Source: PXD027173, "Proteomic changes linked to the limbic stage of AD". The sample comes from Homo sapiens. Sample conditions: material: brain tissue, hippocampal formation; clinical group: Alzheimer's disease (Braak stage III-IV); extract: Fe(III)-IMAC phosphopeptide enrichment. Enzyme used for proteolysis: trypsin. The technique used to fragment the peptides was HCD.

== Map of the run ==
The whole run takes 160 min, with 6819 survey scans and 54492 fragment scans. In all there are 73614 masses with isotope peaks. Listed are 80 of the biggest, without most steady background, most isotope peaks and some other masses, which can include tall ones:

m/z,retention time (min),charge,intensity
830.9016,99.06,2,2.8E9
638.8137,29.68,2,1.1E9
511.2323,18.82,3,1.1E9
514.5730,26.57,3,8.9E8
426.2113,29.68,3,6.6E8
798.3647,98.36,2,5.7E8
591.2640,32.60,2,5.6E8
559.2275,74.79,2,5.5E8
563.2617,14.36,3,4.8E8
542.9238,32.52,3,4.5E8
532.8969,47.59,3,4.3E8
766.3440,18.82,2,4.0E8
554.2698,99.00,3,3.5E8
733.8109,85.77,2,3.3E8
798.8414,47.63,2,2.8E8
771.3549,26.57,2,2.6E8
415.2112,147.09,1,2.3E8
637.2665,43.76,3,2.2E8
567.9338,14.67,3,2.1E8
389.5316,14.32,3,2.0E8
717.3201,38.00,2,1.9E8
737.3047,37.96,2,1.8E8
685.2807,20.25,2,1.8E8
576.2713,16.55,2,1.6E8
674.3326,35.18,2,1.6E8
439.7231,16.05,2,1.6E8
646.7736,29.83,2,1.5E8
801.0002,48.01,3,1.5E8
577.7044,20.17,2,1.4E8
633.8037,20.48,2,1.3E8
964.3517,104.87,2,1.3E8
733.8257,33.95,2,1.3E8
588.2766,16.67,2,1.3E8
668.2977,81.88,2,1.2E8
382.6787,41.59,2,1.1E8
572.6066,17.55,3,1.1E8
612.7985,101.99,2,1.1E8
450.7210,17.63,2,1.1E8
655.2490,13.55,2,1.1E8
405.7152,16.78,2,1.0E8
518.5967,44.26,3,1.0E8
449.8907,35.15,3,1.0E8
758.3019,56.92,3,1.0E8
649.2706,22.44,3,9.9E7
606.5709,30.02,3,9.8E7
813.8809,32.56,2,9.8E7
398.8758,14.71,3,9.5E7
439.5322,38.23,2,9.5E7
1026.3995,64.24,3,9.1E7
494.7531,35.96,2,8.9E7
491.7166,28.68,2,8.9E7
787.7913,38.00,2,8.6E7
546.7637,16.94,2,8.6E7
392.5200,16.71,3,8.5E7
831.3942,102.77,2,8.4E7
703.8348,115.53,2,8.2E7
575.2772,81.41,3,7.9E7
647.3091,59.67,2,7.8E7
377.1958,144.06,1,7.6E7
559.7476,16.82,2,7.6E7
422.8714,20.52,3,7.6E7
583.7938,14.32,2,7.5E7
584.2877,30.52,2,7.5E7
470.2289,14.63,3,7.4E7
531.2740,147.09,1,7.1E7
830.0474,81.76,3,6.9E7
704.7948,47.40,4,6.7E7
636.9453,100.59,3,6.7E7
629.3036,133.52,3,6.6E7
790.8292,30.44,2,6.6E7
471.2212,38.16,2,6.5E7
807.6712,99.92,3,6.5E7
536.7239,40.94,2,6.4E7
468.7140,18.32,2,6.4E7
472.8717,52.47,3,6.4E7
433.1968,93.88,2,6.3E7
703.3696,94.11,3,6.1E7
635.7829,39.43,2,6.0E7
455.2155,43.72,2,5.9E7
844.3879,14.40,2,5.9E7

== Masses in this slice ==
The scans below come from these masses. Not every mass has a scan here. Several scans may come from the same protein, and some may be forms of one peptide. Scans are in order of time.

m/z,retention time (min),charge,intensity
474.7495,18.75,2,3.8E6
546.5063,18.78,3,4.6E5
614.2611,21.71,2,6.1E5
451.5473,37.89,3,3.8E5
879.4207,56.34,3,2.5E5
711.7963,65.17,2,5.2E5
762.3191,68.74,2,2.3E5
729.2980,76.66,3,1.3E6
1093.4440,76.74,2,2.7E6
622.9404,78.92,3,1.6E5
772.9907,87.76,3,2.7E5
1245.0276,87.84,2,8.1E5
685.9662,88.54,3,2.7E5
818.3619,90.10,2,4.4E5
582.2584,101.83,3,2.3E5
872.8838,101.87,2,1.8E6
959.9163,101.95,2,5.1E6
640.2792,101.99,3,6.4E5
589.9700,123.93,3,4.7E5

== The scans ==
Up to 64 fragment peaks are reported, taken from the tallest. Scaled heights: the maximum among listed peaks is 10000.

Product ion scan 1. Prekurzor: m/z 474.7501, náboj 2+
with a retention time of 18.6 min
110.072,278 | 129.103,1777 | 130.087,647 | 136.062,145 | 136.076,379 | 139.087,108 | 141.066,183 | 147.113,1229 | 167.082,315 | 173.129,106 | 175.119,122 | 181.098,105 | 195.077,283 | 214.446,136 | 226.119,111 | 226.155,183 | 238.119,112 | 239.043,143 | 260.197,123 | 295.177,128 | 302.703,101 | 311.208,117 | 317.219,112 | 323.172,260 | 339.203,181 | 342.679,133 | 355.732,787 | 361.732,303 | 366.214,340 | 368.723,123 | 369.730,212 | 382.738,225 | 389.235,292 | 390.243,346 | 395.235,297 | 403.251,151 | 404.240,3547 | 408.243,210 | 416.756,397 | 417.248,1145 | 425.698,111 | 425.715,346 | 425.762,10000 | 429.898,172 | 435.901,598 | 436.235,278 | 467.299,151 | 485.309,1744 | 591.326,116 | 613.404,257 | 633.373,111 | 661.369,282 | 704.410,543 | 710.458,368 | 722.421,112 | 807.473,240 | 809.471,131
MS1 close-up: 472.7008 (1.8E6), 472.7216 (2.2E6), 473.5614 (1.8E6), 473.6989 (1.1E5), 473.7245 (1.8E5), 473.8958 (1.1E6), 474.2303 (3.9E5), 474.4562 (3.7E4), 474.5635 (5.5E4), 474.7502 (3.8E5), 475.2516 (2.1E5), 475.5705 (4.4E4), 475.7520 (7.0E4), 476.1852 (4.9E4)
Ions assigned: 129.103 (y1-H2O) | 130.087 (y1-NH3) | 141.066 (b2-H3PO4) | 147.113 (y1) | 226.119 (PAG internal) | 226.155 (PK internal) | 238.119 (b3-H3PO4) | 239.043 (b2) | 260.197 (y2) | 317.219 (y3) | 339.203 (PAGL internal) | 355.732 (y7^2) | 366.214 (b4-H3PO4) | 390.243 (y8-H3PO4^2) | 425.762 (precursor-H3PO4^2) | 485.309 (y5) | 591.326 (b7-H3PO4) | 613.404 (y6) | 704.410 (b8-H3PO4) | 710.458 (y7)
Best hit: AS[Phospho]PKPAGLK
Conf.: 0.99
Source protein: Microtubule-associated protein 1B (MAP1B, P46821)

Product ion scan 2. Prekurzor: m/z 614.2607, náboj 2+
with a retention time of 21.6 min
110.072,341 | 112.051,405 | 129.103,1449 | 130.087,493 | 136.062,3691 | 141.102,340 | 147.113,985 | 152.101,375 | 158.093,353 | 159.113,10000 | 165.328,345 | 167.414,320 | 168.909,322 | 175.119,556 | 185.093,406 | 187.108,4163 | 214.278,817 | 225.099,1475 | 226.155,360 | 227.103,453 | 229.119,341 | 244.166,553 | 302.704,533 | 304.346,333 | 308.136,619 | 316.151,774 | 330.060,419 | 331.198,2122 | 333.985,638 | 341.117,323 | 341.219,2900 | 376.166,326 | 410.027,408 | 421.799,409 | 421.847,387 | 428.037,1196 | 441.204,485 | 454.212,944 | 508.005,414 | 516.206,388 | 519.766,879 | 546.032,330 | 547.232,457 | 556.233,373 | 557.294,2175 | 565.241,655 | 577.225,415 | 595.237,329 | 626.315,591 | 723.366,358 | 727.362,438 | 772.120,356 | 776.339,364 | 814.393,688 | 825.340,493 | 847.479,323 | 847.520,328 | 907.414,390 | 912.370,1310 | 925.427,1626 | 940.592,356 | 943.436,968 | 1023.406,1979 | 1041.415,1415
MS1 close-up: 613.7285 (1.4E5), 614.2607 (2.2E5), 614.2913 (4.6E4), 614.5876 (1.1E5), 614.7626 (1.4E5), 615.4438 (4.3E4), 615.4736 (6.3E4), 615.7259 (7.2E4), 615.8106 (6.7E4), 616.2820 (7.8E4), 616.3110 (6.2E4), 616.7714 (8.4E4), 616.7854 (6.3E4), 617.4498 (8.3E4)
Ions assigned: 129.103 (y1-H2O) | 130.087 (y1-NH3) | 147.113 (y1) | 159.113 (a2) | 185.093 (PS internal) | 187.108 (b2) | 227.103 (PE internal) | 229.119 (VE internal) | 316.151 (b3) | 331.198 (y3) | 557.294 (y5) | 626.315 (y6-H3PO4) | 727.362 (y7-H3PO4) | 814.393 (y8-H3PO4) | 825.340 (y7) | 912.370 (y8) | 943.436 (y9-H3PO4) | 1023.406 (y9-H2O) | 1041.415 (y9)
Best hit: SVESTS[Phospho]PEPSK
Conf.: 0.95
Source protein: Protein SON (SON, P18583)

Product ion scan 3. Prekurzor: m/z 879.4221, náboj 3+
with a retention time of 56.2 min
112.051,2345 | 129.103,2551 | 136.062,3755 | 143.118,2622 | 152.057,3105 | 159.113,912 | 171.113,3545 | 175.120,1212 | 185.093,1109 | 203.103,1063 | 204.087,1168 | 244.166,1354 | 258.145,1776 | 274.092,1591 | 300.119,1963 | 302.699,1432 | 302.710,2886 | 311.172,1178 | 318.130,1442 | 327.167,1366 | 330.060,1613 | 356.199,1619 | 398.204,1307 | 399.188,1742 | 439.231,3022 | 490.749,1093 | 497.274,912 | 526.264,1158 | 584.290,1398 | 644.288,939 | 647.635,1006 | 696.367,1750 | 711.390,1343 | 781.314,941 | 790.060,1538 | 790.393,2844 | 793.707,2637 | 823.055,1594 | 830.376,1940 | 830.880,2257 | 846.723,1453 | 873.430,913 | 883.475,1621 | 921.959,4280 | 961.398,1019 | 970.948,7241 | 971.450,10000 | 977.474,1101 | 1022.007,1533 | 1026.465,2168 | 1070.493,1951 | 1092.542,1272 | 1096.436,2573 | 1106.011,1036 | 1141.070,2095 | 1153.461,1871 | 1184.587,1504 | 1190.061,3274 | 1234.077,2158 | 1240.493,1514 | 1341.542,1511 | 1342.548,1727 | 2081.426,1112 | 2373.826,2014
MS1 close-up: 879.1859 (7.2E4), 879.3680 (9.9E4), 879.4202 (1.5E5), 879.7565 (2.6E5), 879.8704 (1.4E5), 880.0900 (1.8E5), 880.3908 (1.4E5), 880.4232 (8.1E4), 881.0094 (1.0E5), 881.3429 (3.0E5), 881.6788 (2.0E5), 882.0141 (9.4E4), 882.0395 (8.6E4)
Ions assigned: 143.118 (a2) | 171.113 (b2) | 175.120 (y1) | 258.145 (b3) | 311.172 (PAAA internal) | 327.167 (SPAA internal) | 356.199 (y6^2) | 398.204 (KPGD internal) | 439.231 (PAAAQ internal) | 490.749 (y9^2) | 497.274 (b6) | 696.367 (b8) | 711.390 (y6) | 790.393 (y15^2) | 793.707 (y23^3) | 921.959 (y18-H3PO4^2) | 970.948 (y18^2) | 971.450 (y18^2 iso1) | 1026.465 (y19-NH3^2) | 1070.493 (y20^2) | 1092.542 (y22-H3PO4^2) | 1106.011 (y21^2) | 1141.070 (y23-H3PO4^2) | 1184.587 (y24-H3PO4^2) | 1190.061 (y23^2)
Best hit: AVSPAAAQPPS[Phospho]PSSAEKPGDEPGRPR
Conf.: 0.75
Alternatives: AVSPAAAQPPSPSS[Phospho]AEKPGDEPGRPR [0.05]; AVSPAAAQPPSPS[Phospho]SAEKPGDEPGRPR [0.05]
Source protein: Striated muscle preferentially expressed protein kinase (SPEG, Q15772)

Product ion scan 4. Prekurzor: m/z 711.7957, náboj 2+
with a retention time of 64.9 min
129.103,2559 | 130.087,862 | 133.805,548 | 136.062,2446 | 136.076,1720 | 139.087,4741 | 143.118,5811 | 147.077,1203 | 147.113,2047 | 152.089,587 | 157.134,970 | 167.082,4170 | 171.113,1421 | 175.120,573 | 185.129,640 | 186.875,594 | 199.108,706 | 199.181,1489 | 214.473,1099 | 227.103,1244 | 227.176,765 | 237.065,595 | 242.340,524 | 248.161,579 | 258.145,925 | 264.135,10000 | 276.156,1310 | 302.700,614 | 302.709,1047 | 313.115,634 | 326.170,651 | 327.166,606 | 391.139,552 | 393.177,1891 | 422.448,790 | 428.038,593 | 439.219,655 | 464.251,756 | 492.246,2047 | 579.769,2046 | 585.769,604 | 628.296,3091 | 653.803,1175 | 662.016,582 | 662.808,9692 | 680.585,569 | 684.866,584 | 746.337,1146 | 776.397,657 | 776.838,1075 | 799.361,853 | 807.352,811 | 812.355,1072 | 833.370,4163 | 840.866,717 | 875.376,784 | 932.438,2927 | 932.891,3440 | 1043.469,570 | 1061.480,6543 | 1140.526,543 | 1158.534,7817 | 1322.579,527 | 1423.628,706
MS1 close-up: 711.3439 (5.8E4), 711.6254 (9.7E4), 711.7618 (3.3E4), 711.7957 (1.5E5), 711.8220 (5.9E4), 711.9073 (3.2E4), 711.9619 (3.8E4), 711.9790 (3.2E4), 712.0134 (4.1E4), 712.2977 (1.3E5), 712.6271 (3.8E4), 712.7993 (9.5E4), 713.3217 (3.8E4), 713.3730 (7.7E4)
Ions assigned: 129.103 (y1-H2O) | 130.087 (y1-NH3) | 136.076 (imm(Y)) | 147.113 (y1) | 167.082 (b2-H3PO4) | 199.108 (PE-CO internal) | 227.103 (PE internal) | 237.065 (a2) | 258.145 (y2-H2O) | 264.135 (b3-H3PO4) | 276.156 (y2) | 326.170 (PEV internal) | 393.177 (b4-H3PO4) | 439.219 (y3) | 492.246 (b5-H3PO4) | 579.769 (y10^2) | 628.296 (y11^2) | 662.808 (precursor-H3PO4^2) | 746.337 (y6) | 799.361 (b8-H3PO4) | 833.370 (y7) | 932.438 (y8) | 1043.469 (y9-H2O) | 1061.480 (y9) | 1140.526 (y10-H2O) | 1158.534 (y10)
Best hit: S[Phospho]PPEVSGYSYEK
Conf.: 0.99
Source protein: Microtubule-associated protein 1B (MAP1B, P46821)

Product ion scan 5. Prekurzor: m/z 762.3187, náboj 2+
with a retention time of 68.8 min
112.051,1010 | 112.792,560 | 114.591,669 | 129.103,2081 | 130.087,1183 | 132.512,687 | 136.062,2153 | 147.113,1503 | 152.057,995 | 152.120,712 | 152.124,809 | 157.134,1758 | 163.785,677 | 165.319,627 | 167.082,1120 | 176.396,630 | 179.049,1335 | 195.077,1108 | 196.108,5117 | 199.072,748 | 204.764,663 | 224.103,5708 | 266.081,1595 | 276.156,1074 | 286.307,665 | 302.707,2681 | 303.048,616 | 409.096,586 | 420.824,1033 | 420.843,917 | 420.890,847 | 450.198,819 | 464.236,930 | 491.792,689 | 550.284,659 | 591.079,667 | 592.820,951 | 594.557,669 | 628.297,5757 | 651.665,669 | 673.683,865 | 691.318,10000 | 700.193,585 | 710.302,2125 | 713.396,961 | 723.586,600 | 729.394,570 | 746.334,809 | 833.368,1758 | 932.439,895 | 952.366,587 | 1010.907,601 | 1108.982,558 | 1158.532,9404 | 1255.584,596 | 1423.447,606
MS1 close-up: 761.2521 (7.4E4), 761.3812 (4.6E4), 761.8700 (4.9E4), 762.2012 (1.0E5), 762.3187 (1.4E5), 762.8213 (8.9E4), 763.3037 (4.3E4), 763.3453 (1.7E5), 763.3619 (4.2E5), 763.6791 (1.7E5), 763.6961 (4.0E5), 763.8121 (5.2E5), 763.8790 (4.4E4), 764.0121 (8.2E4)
Compared with scan 4, this peptide measures about 101.05 Da heavier. The peaks in common include that scan's y1, y2, y6, y7, y8, y10 and y11^2.
Ions assigned: 129.103 (y1-H2O) | 130.087 (y1-NH3) | 147.113 (y1) | 276.156 (y2) | 628.297 (y11^2) | 746.334 (y6) | 833.368 (y7) | 932.439 (y8) | 1158.532 (y10) | 1255.584 (y11)
Best hit: TS[Phospho]PPEVSGYSYEK
Conf.: 0.75
Alternatives: T[Phospho]SPPEVSGYSYEK [0.20]
Source protein: Microtubule-associated protein 1B (MAP1B, P46821)

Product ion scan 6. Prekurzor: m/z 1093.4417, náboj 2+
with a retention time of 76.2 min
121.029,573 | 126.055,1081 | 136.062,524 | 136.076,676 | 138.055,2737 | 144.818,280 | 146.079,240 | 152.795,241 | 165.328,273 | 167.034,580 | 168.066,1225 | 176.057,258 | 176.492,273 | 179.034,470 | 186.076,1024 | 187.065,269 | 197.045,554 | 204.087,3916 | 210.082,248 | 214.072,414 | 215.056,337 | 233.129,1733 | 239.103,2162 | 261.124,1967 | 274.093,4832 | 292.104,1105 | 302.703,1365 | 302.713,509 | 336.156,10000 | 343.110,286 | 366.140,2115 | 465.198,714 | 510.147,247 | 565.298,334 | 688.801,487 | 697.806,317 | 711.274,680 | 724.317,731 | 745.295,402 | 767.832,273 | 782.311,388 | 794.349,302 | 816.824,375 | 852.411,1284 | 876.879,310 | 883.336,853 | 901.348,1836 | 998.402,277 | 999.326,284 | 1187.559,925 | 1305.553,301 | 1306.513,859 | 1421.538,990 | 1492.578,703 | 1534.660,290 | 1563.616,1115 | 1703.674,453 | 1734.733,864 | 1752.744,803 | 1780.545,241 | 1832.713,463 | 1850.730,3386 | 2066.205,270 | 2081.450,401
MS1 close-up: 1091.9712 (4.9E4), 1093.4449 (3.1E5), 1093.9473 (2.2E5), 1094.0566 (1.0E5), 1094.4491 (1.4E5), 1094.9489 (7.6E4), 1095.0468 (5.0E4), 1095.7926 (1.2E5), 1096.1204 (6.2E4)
Ions assigned: 136.076 (imm(Y)) | 233.129 (PY-CO internal) | 239.103 (y2) | 261.124 (PY internal) | 336.156 (y3) | 465.198 (y4) | 565.298 (PPIDAA internal) | 697.806 (b14-H3PO4^2) | 711.274 (b13^2) | 745.295 (b7) | 782.311 (b15^2) | 816.824 (b16-H2O^2) | 876.879 (b18-H3PO4^2) | 901.348 (b9-H3PO4) | 998.402 (b10-H3PO4) | 999.326 (b9) | 1187.559 (y12) | 1306.513 (b12) | 1421.538 (b13) | 1492.578 (b14) | 1563.616 (b15) | 1703.674 (b17-H2O) | 1832.713 (b18-H2O) | 1850.730 (b18)
Best hit: TATC[Carbamidomethyl]HSSSS[Phospho]PPIDAASAEPYG
Conf.: 0.70
Alternatives: TATC[Carbamidomethyl]HSSS[Phospho]SPPIDAASAEPYG [0.25]
Source protein: Microtubule-associated protein 1B (MAP1B, P46821)

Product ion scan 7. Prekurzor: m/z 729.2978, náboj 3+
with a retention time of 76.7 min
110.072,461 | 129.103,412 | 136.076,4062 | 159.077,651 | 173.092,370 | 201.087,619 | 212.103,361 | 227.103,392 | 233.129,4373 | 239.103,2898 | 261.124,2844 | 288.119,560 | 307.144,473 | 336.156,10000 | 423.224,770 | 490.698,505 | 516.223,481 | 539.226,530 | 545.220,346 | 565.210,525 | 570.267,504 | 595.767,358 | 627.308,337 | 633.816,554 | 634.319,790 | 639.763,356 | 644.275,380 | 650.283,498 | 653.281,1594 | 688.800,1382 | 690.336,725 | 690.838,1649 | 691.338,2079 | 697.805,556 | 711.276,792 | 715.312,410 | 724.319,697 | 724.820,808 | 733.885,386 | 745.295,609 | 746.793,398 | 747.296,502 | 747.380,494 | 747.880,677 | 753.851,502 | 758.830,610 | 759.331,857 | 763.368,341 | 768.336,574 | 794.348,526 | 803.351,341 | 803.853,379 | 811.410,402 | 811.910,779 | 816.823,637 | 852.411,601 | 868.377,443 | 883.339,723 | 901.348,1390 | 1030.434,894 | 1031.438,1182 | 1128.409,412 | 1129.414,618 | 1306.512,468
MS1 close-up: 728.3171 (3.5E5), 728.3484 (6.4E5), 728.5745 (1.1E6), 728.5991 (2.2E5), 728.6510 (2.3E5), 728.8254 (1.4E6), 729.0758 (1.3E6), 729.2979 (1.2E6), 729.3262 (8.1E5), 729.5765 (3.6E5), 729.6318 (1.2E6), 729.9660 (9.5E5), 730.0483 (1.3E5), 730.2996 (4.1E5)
Ions assigned: 110.072 (imm(H)) | 136.076 (imm(Y)) | 173.092 (b2) | 239.103 (y2) | 288.119 (SAE internal) | 336.156 (y3) | 423.224 (PPID internal) | 697.805 (b14-H3PO4^2) | 711.276 (b13^2) | 745.295 (b7) | 746.793 (b14^2) | 747.296 (b14^2 iso1) | 816.823 (b16-H2O^2) | 901.348 (b9-H3PO4) | 1306.512 (b12)
Best hit: TATC[Carbamidomethyl]HSSSS[Phospho]PPIDAASAEPYG
Conf.: 0.75
Alternatives: TATC[Carbamidomethyl]HSSS[Phospho]SPPIDAASAEPYG [0.15]
Source protein: Microtubule-associated protein 1B (MAP1B, P46821)

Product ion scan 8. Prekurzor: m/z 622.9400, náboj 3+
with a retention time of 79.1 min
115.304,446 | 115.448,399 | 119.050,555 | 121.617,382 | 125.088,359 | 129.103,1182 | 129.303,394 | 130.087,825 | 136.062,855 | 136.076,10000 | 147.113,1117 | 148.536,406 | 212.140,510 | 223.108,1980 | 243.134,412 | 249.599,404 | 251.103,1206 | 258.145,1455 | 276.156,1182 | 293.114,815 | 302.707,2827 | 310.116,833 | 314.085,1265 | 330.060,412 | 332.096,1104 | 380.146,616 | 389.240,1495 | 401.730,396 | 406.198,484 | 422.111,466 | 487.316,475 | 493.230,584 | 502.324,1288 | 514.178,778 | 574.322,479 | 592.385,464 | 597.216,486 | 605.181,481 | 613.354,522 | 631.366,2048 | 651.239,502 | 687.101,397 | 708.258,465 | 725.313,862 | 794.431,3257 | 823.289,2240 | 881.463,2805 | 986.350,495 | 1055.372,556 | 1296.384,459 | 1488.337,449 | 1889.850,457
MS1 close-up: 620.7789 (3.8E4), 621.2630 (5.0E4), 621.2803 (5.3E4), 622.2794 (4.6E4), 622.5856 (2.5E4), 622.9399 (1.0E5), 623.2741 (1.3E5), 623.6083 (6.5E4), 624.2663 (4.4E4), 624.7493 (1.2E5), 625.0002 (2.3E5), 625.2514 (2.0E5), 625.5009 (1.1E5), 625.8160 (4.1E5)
Ions assigned: 129.103 (y1-H2O) | 130.087 (y1-NH3) | 136.076 (imm(Y)) | 147.113 (y1) | 212.140 (b2-H3PO4) | 223.108 (YS-CO internal) | 243.134 (EI internal) | 251.103 (YS internal) | 258.145 (y2-H2O) | 276.156 (y2) | 293.114 (YE internal) | 310.116 (b2) | 380.146 (SYE internal) | 389.240 (y3) | 406.198 (YEI internal) | 493.230 (SYEI internal) | 502.324 (y4) | 514.178 (PEDGD internal) | 613.354 (y5-H2O) | 631.366 (y5) | 651.239 (b5) | 708.258 (b6) | 725.313 (b7-H3PO4) | 794.431 (y6) | 823.289 (b7) | 881.463 (y7) | 986.350 (b8) | 1055.372 (b9-H2O)
Best hit: KT[Phospho]PEDGDYSYEIIEK
Conf.: 0.99
Source protein: Microtubule-associated protein 1B (MAP1B, P46821)

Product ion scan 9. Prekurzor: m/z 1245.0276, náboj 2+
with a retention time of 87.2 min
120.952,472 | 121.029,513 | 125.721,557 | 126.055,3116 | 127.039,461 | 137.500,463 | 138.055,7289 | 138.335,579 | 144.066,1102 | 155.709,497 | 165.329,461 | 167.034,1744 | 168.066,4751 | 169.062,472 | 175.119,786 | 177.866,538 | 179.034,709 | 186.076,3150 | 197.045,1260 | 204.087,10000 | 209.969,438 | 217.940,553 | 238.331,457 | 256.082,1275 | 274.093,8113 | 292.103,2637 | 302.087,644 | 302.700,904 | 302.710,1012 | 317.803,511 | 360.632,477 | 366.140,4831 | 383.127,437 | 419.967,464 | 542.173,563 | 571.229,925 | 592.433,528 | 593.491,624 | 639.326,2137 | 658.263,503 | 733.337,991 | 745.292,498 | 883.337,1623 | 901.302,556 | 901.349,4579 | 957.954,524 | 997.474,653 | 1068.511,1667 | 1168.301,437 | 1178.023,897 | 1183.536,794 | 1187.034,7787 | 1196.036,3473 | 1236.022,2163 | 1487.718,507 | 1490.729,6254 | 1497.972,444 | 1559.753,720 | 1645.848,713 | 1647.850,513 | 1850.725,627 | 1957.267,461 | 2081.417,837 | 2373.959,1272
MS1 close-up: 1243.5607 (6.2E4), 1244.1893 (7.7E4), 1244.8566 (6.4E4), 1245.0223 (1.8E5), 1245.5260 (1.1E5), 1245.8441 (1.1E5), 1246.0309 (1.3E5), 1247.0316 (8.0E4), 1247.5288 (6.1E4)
Ions assigned: 175.119 (y1) | 571.229 (b5) | 639.326 (y5) | 658.263 (b6) | 745.292 (b7) | 901.349 (b9-H3PO4) | 997.474 (y9) | 1068.511 (y10) | 1183.536 (y11) | 1196.036 (precursor-H3PO4^2) | 1236.022 (precursor-H2O^2) | 1490.729 (y14) | 1559.753 (y15-H3PO4) | 1850.725 (b18)
Best hit: TATC[Carbamidomethyl]HSSSS[Phospho]PPIDAASAEPYGFR
Conf.: 0.80
Alternatives: TATC[Carbamidomethyl]HSSS[Phospho]SPPIDAASAEPYGFR [0.05]
Source protein: Microtubule-associated protein 1B (MAP1B, P46821)

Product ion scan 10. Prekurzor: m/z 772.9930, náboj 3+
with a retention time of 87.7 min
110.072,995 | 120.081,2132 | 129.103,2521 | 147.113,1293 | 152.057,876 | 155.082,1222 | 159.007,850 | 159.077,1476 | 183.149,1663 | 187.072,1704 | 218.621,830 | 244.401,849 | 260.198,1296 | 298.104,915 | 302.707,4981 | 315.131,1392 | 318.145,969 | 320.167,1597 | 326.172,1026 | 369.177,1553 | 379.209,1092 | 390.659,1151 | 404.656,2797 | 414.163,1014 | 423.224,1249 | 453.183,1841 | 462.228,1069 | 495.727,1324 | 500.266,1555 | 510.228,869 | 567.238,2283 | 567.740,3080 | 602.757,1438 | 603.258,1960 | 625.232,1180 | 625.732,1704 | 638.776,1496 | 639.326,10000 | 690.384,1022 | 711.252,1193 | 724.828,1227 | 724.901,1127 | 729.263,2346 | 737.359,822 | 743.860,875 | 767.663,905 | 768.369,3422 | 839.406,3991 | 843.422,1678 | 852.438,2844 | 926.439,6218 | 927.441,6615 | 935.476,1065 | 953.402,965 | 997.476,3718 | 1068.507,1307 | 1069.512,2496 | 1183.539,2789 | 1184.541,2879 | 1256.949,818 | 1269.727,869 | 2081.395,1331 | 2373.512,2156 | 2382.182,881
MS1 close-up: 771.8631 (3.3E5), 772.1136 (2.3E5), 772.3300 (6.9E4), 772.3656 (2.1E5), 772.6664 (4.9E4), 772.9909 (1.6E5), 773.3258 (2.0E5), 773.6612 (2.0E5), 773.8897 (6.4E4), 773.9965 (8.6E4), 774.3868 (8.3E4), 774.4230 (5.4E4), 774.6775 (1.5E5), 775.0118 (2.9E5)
Ions assigned: 110.072 (imm(H)) | 120.081 (imm(F)) | 318.145 (PYG internal) | 320.167 (y5^2) | 326.172 (PID internal) | 379.209 (y3) | 423.224 (PPID internal) | 625.232 (b11^2) | 625.732 (b11^2 iso1) | 639.326 (y5) | 729.263 (b7-H3PO4) | 737.359 (y14-NH3^2) | 768.369 (y6) | 839.406 (y7) | 926.439 (y8) | 927.441 (y8 iso1) | 997.476 (y9) | 1068.507 (y10) | 1183.539 (y11) | 1184.541 (y11 iso1)
Best hit: TC[Carbamidomethyl]HSSSS[Phospho]PPIDAASAEPYGFR
Conf.: 0.40
Alternatives: T[Phospho]C[Carbamidomethyl]HSSSSPPIDAASAEPYGFR [0.20]; TC[Carbamidomethyl]HSSS[Phospho]SPPIDAASAEPYGFR [0.10]; TC[Carbamidomethyl]HS[Phospho]SSSPPIDAASAEPYGFR [0.10]
Source protein: Microtubule-associated protein 1B (MAP1B, P46821), if the peptide is right

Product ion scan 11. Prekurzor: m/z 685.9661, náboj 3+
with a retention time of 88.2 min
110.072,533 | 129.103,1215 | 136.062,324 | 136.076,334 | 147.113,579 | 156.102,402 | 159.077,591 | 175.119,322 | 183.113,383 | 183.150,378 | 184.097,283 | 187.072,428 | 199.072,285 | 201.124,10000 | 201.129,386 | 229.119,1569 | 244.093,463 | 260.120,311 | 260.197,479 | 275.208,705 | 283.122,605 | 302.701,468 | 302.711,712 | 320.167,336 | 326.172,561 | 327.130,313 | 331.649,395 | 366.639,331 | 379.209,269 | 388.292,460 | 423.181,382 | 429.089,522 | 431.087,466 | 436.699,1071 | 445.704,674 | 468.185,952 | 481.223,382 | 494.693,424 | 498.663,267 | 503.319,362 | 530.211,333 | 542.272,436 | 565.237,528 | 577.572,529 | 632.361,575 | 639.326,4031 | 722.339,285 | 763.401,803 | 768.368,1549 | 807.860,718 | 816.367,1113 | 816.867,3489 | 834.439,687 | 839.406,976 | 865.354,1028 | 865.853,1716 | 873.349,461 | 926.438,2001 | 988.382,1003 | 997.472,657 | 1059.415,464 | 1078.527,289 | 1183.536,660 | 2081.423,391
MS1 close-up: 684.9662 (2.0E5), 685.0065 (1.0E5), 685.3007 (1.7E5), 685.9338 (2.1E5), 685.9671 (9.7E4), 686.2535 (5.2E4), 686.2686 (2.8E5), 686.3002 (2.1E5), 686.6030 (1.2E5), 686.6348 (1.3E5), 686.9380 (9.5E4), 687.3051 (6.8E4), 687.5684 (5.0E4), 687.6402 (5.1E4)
Ions assigned: 110.072 (imm(H)) | 136.076 (imm(Y)) | 175.119 (y1) | 283.122 (b6-H3PO4^2) | 320.167 (y5^2) | 326.172 (PID internal) | 331.649 (b7-H3PO4^2) | 379.209 (y3) | 445.704 (b9-H3PO4^2) | 468.185 (b5-H3PO4) | 481.223 (b10-H3PO4^2) | 494.693 (b9^2) | 530.211 (b10^2) | 542.272 (y4) | 565.237 (b6-H3PO4) | 639.326 (y5) | 768.368 (y6) | 839.406 (y7) | 873.349 (b8) | 926.438 (y8) | 988.382 (b9) | 997.472 (y9) | 1059.415 (b10) | 1183.536 (y11)
Best hit: HSSSS[Phospho]PPIDAASAEPYGFR
Conf.: 0.70
Alternatives: HSSS[Phospho]SPPIDAASAEPYGFR [0.15]; HS[Phospho]SSSPPIDAASAEPYGFR [0.05]; HSS[Phospho]SSPPIDAASAEPYGFR [0.05]
Source protein: Microtubule-associated protein 1B (MAP1B, P46821)

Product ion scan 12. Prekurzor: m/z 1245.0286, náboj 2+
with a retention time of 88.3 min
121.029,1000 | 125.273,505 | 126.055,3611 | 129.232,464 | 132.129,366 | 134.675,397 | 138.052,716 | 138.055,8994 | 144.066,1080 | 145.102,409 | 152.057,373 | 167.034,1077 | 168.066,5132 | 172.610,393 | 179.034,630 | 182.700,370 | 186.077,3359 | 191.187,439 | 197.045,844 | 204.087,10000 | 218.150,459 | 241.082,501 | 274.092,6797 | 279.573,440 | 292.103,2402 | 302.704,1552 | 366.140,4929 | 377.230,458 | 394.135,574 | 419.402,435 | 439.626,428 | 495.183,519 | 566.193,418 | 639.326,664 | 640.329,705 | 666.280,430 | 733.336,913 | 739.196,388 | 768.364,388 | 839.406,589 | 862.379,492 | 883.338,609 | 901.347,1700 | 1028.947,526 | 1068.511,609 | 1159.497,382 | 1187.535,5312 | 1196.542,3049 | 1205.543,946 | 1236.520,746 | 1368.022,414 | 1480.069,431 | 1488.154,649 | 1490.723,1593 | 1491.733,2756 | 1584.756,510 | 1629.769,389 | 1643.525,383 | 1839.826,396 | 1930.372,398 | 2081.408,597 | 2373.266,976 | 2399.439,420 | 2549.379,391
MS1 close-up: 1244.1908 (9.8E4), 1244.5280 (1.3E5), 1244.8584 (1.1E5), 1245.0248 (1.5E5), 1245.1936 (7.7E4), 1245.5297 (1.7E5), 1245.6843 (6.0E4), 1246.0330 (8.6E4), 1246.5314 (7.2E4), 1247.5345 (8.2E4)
Ions assigned: 639.326 (y5) | 768.364 (y6) | 839.406 (y7) | 901.347 (b9-H3PO4) | 1068.511 (y10) | 1236.520 (precursor-NH3^2) | 1490.723 (y14) | 1491.733 (y14 iso1)
Best hit: T[Phospho]ATC[Carbamidomethyl]HSSSSPPIDAASAEPYGFR
Conf.: 0.50
Alternatives: TATC[Carbamidomethyl]HSSSS[Phospho]PPIDAASAEPYGFR [0.20]; TATC[Carbamidomethyl]HS[Phospho]SSSPPIDAASAEPYGFR [0.10]; TATC[Carbamidomethyl]HSSS[Phospho]SPPIDAASAEPYGFR [0.05]
Source protein: Microtubule-associated protein 1B (MAP1B, P46821)

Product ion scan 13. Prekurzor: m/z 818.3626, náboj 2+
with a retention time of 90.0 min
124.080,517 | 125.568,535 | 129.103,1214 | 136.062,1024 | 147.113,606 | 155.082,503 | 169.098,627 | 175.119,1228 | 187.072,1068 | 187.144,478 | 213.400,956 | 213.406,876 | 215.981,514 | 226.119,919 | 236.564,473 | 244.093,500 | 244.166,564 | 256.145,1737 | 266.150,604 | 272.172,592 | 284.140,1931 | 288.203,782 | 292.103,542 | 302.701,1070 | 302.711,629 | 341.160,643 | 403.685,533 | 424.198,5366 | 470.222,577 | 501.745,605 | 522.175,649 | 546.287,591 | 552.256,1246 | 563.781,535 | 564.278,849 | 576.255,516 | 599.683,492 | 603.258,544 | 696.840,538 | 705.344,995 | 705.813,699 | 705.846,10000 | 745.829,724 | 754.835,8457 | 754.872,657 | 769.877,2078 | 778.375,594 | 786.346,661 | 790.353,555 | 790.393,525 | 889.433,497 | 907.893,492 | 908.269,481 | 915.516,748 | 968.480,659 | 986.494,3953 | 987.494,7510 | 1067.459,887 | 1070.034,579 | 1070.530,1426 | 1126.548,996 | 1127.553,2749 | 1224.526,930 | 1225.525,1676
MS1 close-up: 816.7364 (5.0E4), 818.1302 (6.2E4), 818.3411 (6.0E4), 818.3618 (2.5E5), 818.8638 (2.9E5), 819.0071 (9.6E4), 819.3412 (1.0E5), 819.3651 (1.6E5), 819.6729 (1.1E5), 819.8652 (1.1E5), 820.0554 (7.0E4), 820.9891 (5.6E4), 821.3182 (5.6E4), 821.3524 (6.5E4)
Ions assigned: 175.119 (y1) | 226.119 (b3) | 288.203 (y2) | 546.287 (y4) | 552.256 (b6-H3PO4) | 563.781 (y11-H3PO4^2) | 705.344 (y13-H3PO4^2) | 705.813 (y12^2) | 889.433 (y8) | 968.480 (y9-H2O) | 986.494 (y9) | 1126.548 (y11-H3PO4) | 1224.526 (y11)
Best hit: GAPWGT[Phospho]PGASQEELR
Conf.: 0.99
Source protein: Striated muscle preferentially expressed protein kinase (SPEG, Q15772)

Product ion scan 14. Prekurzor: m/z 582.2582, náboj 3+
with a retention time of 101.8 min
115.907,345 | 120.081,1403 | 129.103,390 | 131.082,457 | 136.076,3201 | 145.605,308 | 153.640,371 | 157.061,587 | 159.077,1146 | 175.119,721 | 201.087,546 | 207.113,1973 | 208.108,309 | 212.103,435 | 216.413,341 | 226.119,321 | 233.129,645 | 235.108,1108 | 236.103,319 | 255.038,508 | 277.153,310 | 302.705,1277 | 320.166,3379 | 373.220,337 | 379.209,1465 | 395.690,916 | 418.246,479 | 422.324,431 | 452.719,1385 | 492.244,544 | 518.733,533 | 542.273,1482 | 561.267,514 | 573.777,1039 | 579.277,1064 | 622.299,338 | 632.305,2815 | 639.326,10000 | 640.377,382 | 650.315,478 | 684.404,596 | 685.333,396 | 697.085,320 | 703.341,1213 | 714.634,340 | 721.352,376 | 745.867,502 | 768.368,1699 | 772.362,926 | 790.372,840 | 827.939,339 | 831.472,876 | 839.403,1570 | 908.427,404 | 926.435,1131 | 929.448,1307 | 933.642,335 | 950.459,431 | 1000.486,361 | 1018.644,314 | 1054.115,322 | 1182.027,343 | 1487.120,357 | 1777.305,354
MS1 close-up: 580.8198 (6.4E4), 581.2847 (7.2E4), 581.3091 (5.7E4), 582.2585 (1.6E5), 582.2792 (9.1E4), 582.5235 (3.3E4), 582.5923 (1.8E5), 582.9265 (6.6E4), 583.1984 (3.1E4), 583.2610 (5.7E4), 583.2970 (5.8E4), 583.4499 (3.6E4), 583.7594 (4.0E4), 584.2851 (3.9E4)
Ions assigned: 120.081 (imm(F)) | 131.082 (AS-CO internal) | 136.076 (imm(Y)) | 157.061 (b2-H3PO4) | 159.077 (AS internal) | 175.119 (y1) | 201.087 (AE internal) | 255.038 (b2) | 320.166 (y5^2) | 379.209 (y3) | 542.273 (y4) | 579.277 (b6-H3PO4) | 622.299 (y5-NH3) | 639.326 (y5) | 650.315 (b7-H3PO4) | 721.352 (b8-H3PO4) | 745.867 (y14^2) | 768.368 (y6) | 839.403 (y7) | 908.427 (y8-H2O) | 926.435 (y8)
Best hit: SS[Phospho]PPIDAASAEPYGFR
Conf.: 0.85
Alternatives: S[Phospho]SPPIDAASAEPYGFR [0.15]
Source protein: Microtubule-associated protein 1B (MAP1B, P46821)

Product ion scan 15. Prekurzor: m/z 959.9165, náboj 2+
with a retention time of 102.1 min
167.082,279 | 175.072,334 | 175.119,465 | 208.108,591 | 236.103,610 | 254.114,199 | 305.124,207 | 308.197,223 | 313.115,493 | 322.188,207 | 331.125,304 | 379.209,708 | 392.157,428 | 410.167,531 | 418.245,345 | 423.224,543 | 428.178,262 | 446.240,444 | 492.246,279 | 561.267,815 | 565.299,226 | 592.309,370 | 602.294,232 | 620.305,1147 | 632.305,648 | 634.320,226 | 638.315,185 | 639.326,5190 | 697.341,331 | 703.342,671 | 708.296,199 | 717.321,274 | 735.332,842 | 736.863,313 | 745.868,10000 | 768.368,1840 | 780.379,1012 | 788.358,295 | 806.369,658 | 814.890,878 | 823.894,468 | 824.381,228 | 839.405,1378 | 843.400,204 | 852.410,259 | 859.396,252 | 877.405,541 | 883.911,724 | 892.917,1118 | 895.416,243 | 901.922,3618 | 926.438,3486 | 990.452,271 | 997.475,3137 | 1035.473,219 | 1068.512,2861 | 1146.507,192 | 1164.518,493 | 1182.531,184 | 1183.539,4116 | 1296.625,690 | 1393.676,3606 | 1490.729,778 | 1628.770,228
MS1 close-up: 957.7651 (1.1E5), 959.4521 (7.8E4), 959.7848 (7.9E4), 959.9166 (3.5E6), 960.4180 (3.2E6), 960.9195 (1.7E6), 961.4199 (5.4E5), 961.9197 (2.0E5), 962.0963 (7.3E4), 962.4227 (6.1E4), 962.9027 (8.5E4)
Relative to scan 14, this peptide measures about 174.07 Da heavier. Recurring here: scan 14's y1, y3, y5, y6, y7, y8 and y14^2.
Ions assigned: 175.072 (b2) | 175.119 (y1) | 308.197 (PPI internal) | 322.188 (y2) | 331.125 (b4-H3PO4) | 379.209 (y3) | 423.224 (PPID internal) | 428.178 (b5-H3PO4) | 565.299 (PPIDAA internal) | 638.315 (b7-H3PO4) | 639.326 (y5) | 697.341 (y13^2) | 736.863 (y14-H2O^2) | 745.868 (y14^2) | 768.368 (y6) | 780.379 (y15-H3PO4^2) | 823.894 (y16-H3PO4^2) | 824.381 (b9-H3PO4) | 839.405 (y7) | 895.416 (b10-H3PO4) | 926.438 (y8) | 997.475 (y9) | 1068.512 (y10) | 1182.531 (b13-H3PO4) | 1183.539 (y11) | 1296.625 (y12) | 1393.676 (y13) | 1490.729 (y14)
Best hit: SSSS[Phospho]PPIDAASAEPYGFR
Conf.: 0.95
Source protein: Microtubule-associated protein 1B (MAP1B, P46821)

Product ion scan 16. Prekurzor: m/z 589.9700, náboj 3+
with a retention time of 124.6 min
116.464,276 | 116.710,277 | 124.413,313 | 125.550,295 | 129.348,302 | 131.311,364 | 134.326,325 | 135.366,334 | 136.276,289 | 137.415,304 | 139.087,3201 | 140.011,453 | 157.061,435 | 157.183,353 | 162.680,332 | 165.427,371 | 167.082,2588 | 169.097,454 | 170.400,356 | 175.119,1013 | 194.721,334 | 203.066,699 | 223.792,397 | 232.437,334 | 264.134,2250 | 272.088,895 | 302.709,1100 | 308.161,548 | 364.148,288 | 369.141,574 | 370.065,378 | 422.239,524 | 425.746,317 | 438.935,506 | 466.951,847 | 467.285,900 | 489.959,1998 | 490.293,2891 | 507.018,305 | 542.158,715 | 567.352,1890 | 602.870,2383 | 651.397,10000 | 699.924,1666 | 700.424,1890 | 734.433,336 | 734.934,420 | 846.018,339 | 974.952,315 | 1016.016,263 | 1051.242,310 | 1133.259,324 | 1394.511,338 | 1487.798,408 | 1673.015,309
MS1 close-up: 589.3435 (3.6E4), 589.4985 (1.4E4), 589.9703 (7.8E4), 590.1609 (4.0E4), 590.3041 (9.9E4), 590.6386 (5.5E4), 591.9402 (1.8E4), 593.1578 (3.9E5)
Ions assigned: 175.119 (y1) | 203.066 (b2) | 272.088 (b3-H3PO4) | 369.141 (b4-H3PO4) | 370.065 (b3) | 466.951 (y12^3) | 467.285 (y12^3 iso1) | 567.352 (y9^2) | 602.870 (y10^2) | 651.397 (y11^2) | 699.924 (y12^2) | 700.424 (y12^2 iso1) | 734.433 (y13-H3PO4^2) | 734.934 (y13-H3PO4^2 iso1)
Best hit: SDS[Phospho]PPAPLRPWVPLR
Conf.: 0.90
Source protein: Striated muscle preferentially expressed protein kinase (SPEG, Q15772)

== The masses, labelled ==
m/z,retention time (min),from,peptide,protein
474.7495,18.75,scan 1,AS[Phospho]PKPAGLK,MAP1B
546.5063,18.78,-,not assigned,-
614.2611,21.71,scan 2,SVESTS[Phospho]PEPSK,SON
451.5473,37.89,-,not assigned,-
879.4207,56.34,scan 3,AVSPAAAQPPS[Phospho]PSSAEKPGDEPGRPR (site uncertain),SPEG
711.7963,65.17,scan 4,S[Phospho]PPEVSGYSYEK,MAP1B
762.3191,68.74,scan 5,TS[Phospho]PPEVSGYSYEK (site uncertain),MAP1B
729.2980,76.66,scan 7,TATC[Carbamidomethyl]HSSSS[Phospho]PPIDAASAEPYG (site uncertain),MAP1B
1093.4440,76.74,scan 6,TATC[Carbamidomethyl]HSSSS[Phospho]PPIDAASAEPYG (site uncertain),MAP1B
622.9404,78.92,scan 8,KT[Phospho]PEDGDYSYEIIEK,MAP1B
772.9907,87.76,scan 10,TC[Carbamidomethyl]HSSSS[Phospho]PPIDAASAEPYGFR (only a guess),"MAP1B, if the peptide is right"
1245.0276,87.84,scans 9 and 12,TATC[Carbamidomethyl]HSSSS[Phospho]PPIDAASAEPYGFR (site uncertain),MAP1B
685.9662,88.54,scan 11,HSSSS[Phospho]PPIDAASAEPYGFR (site uncertain),MAP1B
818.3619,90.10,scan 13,GAPWGT[Phospho]PGASQEELR,SPEG
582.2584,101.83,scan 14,SS[Phospho]PPIDAASAEPYGFR (site uncertain),MAP1B
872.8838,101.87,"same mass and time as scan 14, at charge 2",SS[Phospho]PPIDAASAEPYGFR (site uncertain),MAP1B
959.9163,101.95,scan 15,SSSS[Phospho]PPIDAASAEPYGFR,MAP1B
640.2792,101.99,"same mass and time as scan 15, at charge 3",SSSS[Phospho]PPIDAASAEPYGFR,MAP1B
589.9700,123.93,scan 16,SDS[Phospho]PPAPLRPWVPLR,SPEG

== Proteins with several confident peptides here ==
- Scans 1, 4, 5, 6, 7, 8, 9, 11, 12, 14 and 15: 9 peptides of Microtubule-associated protein 1B (MAP1B, P46821). These scans cover residues 1811-1833, 1931-1945, 1964-1976 and 2270-2278 of its 2468 residues. Scan 10 may belong here too.
- Scans 3, 13 and 16: 3 peptides of Striated muscle preferentially expressed protein kinase (SPEG, Q15772). These scans cover residues 417-431, 444-458 and 547-572 of its 3267 residues.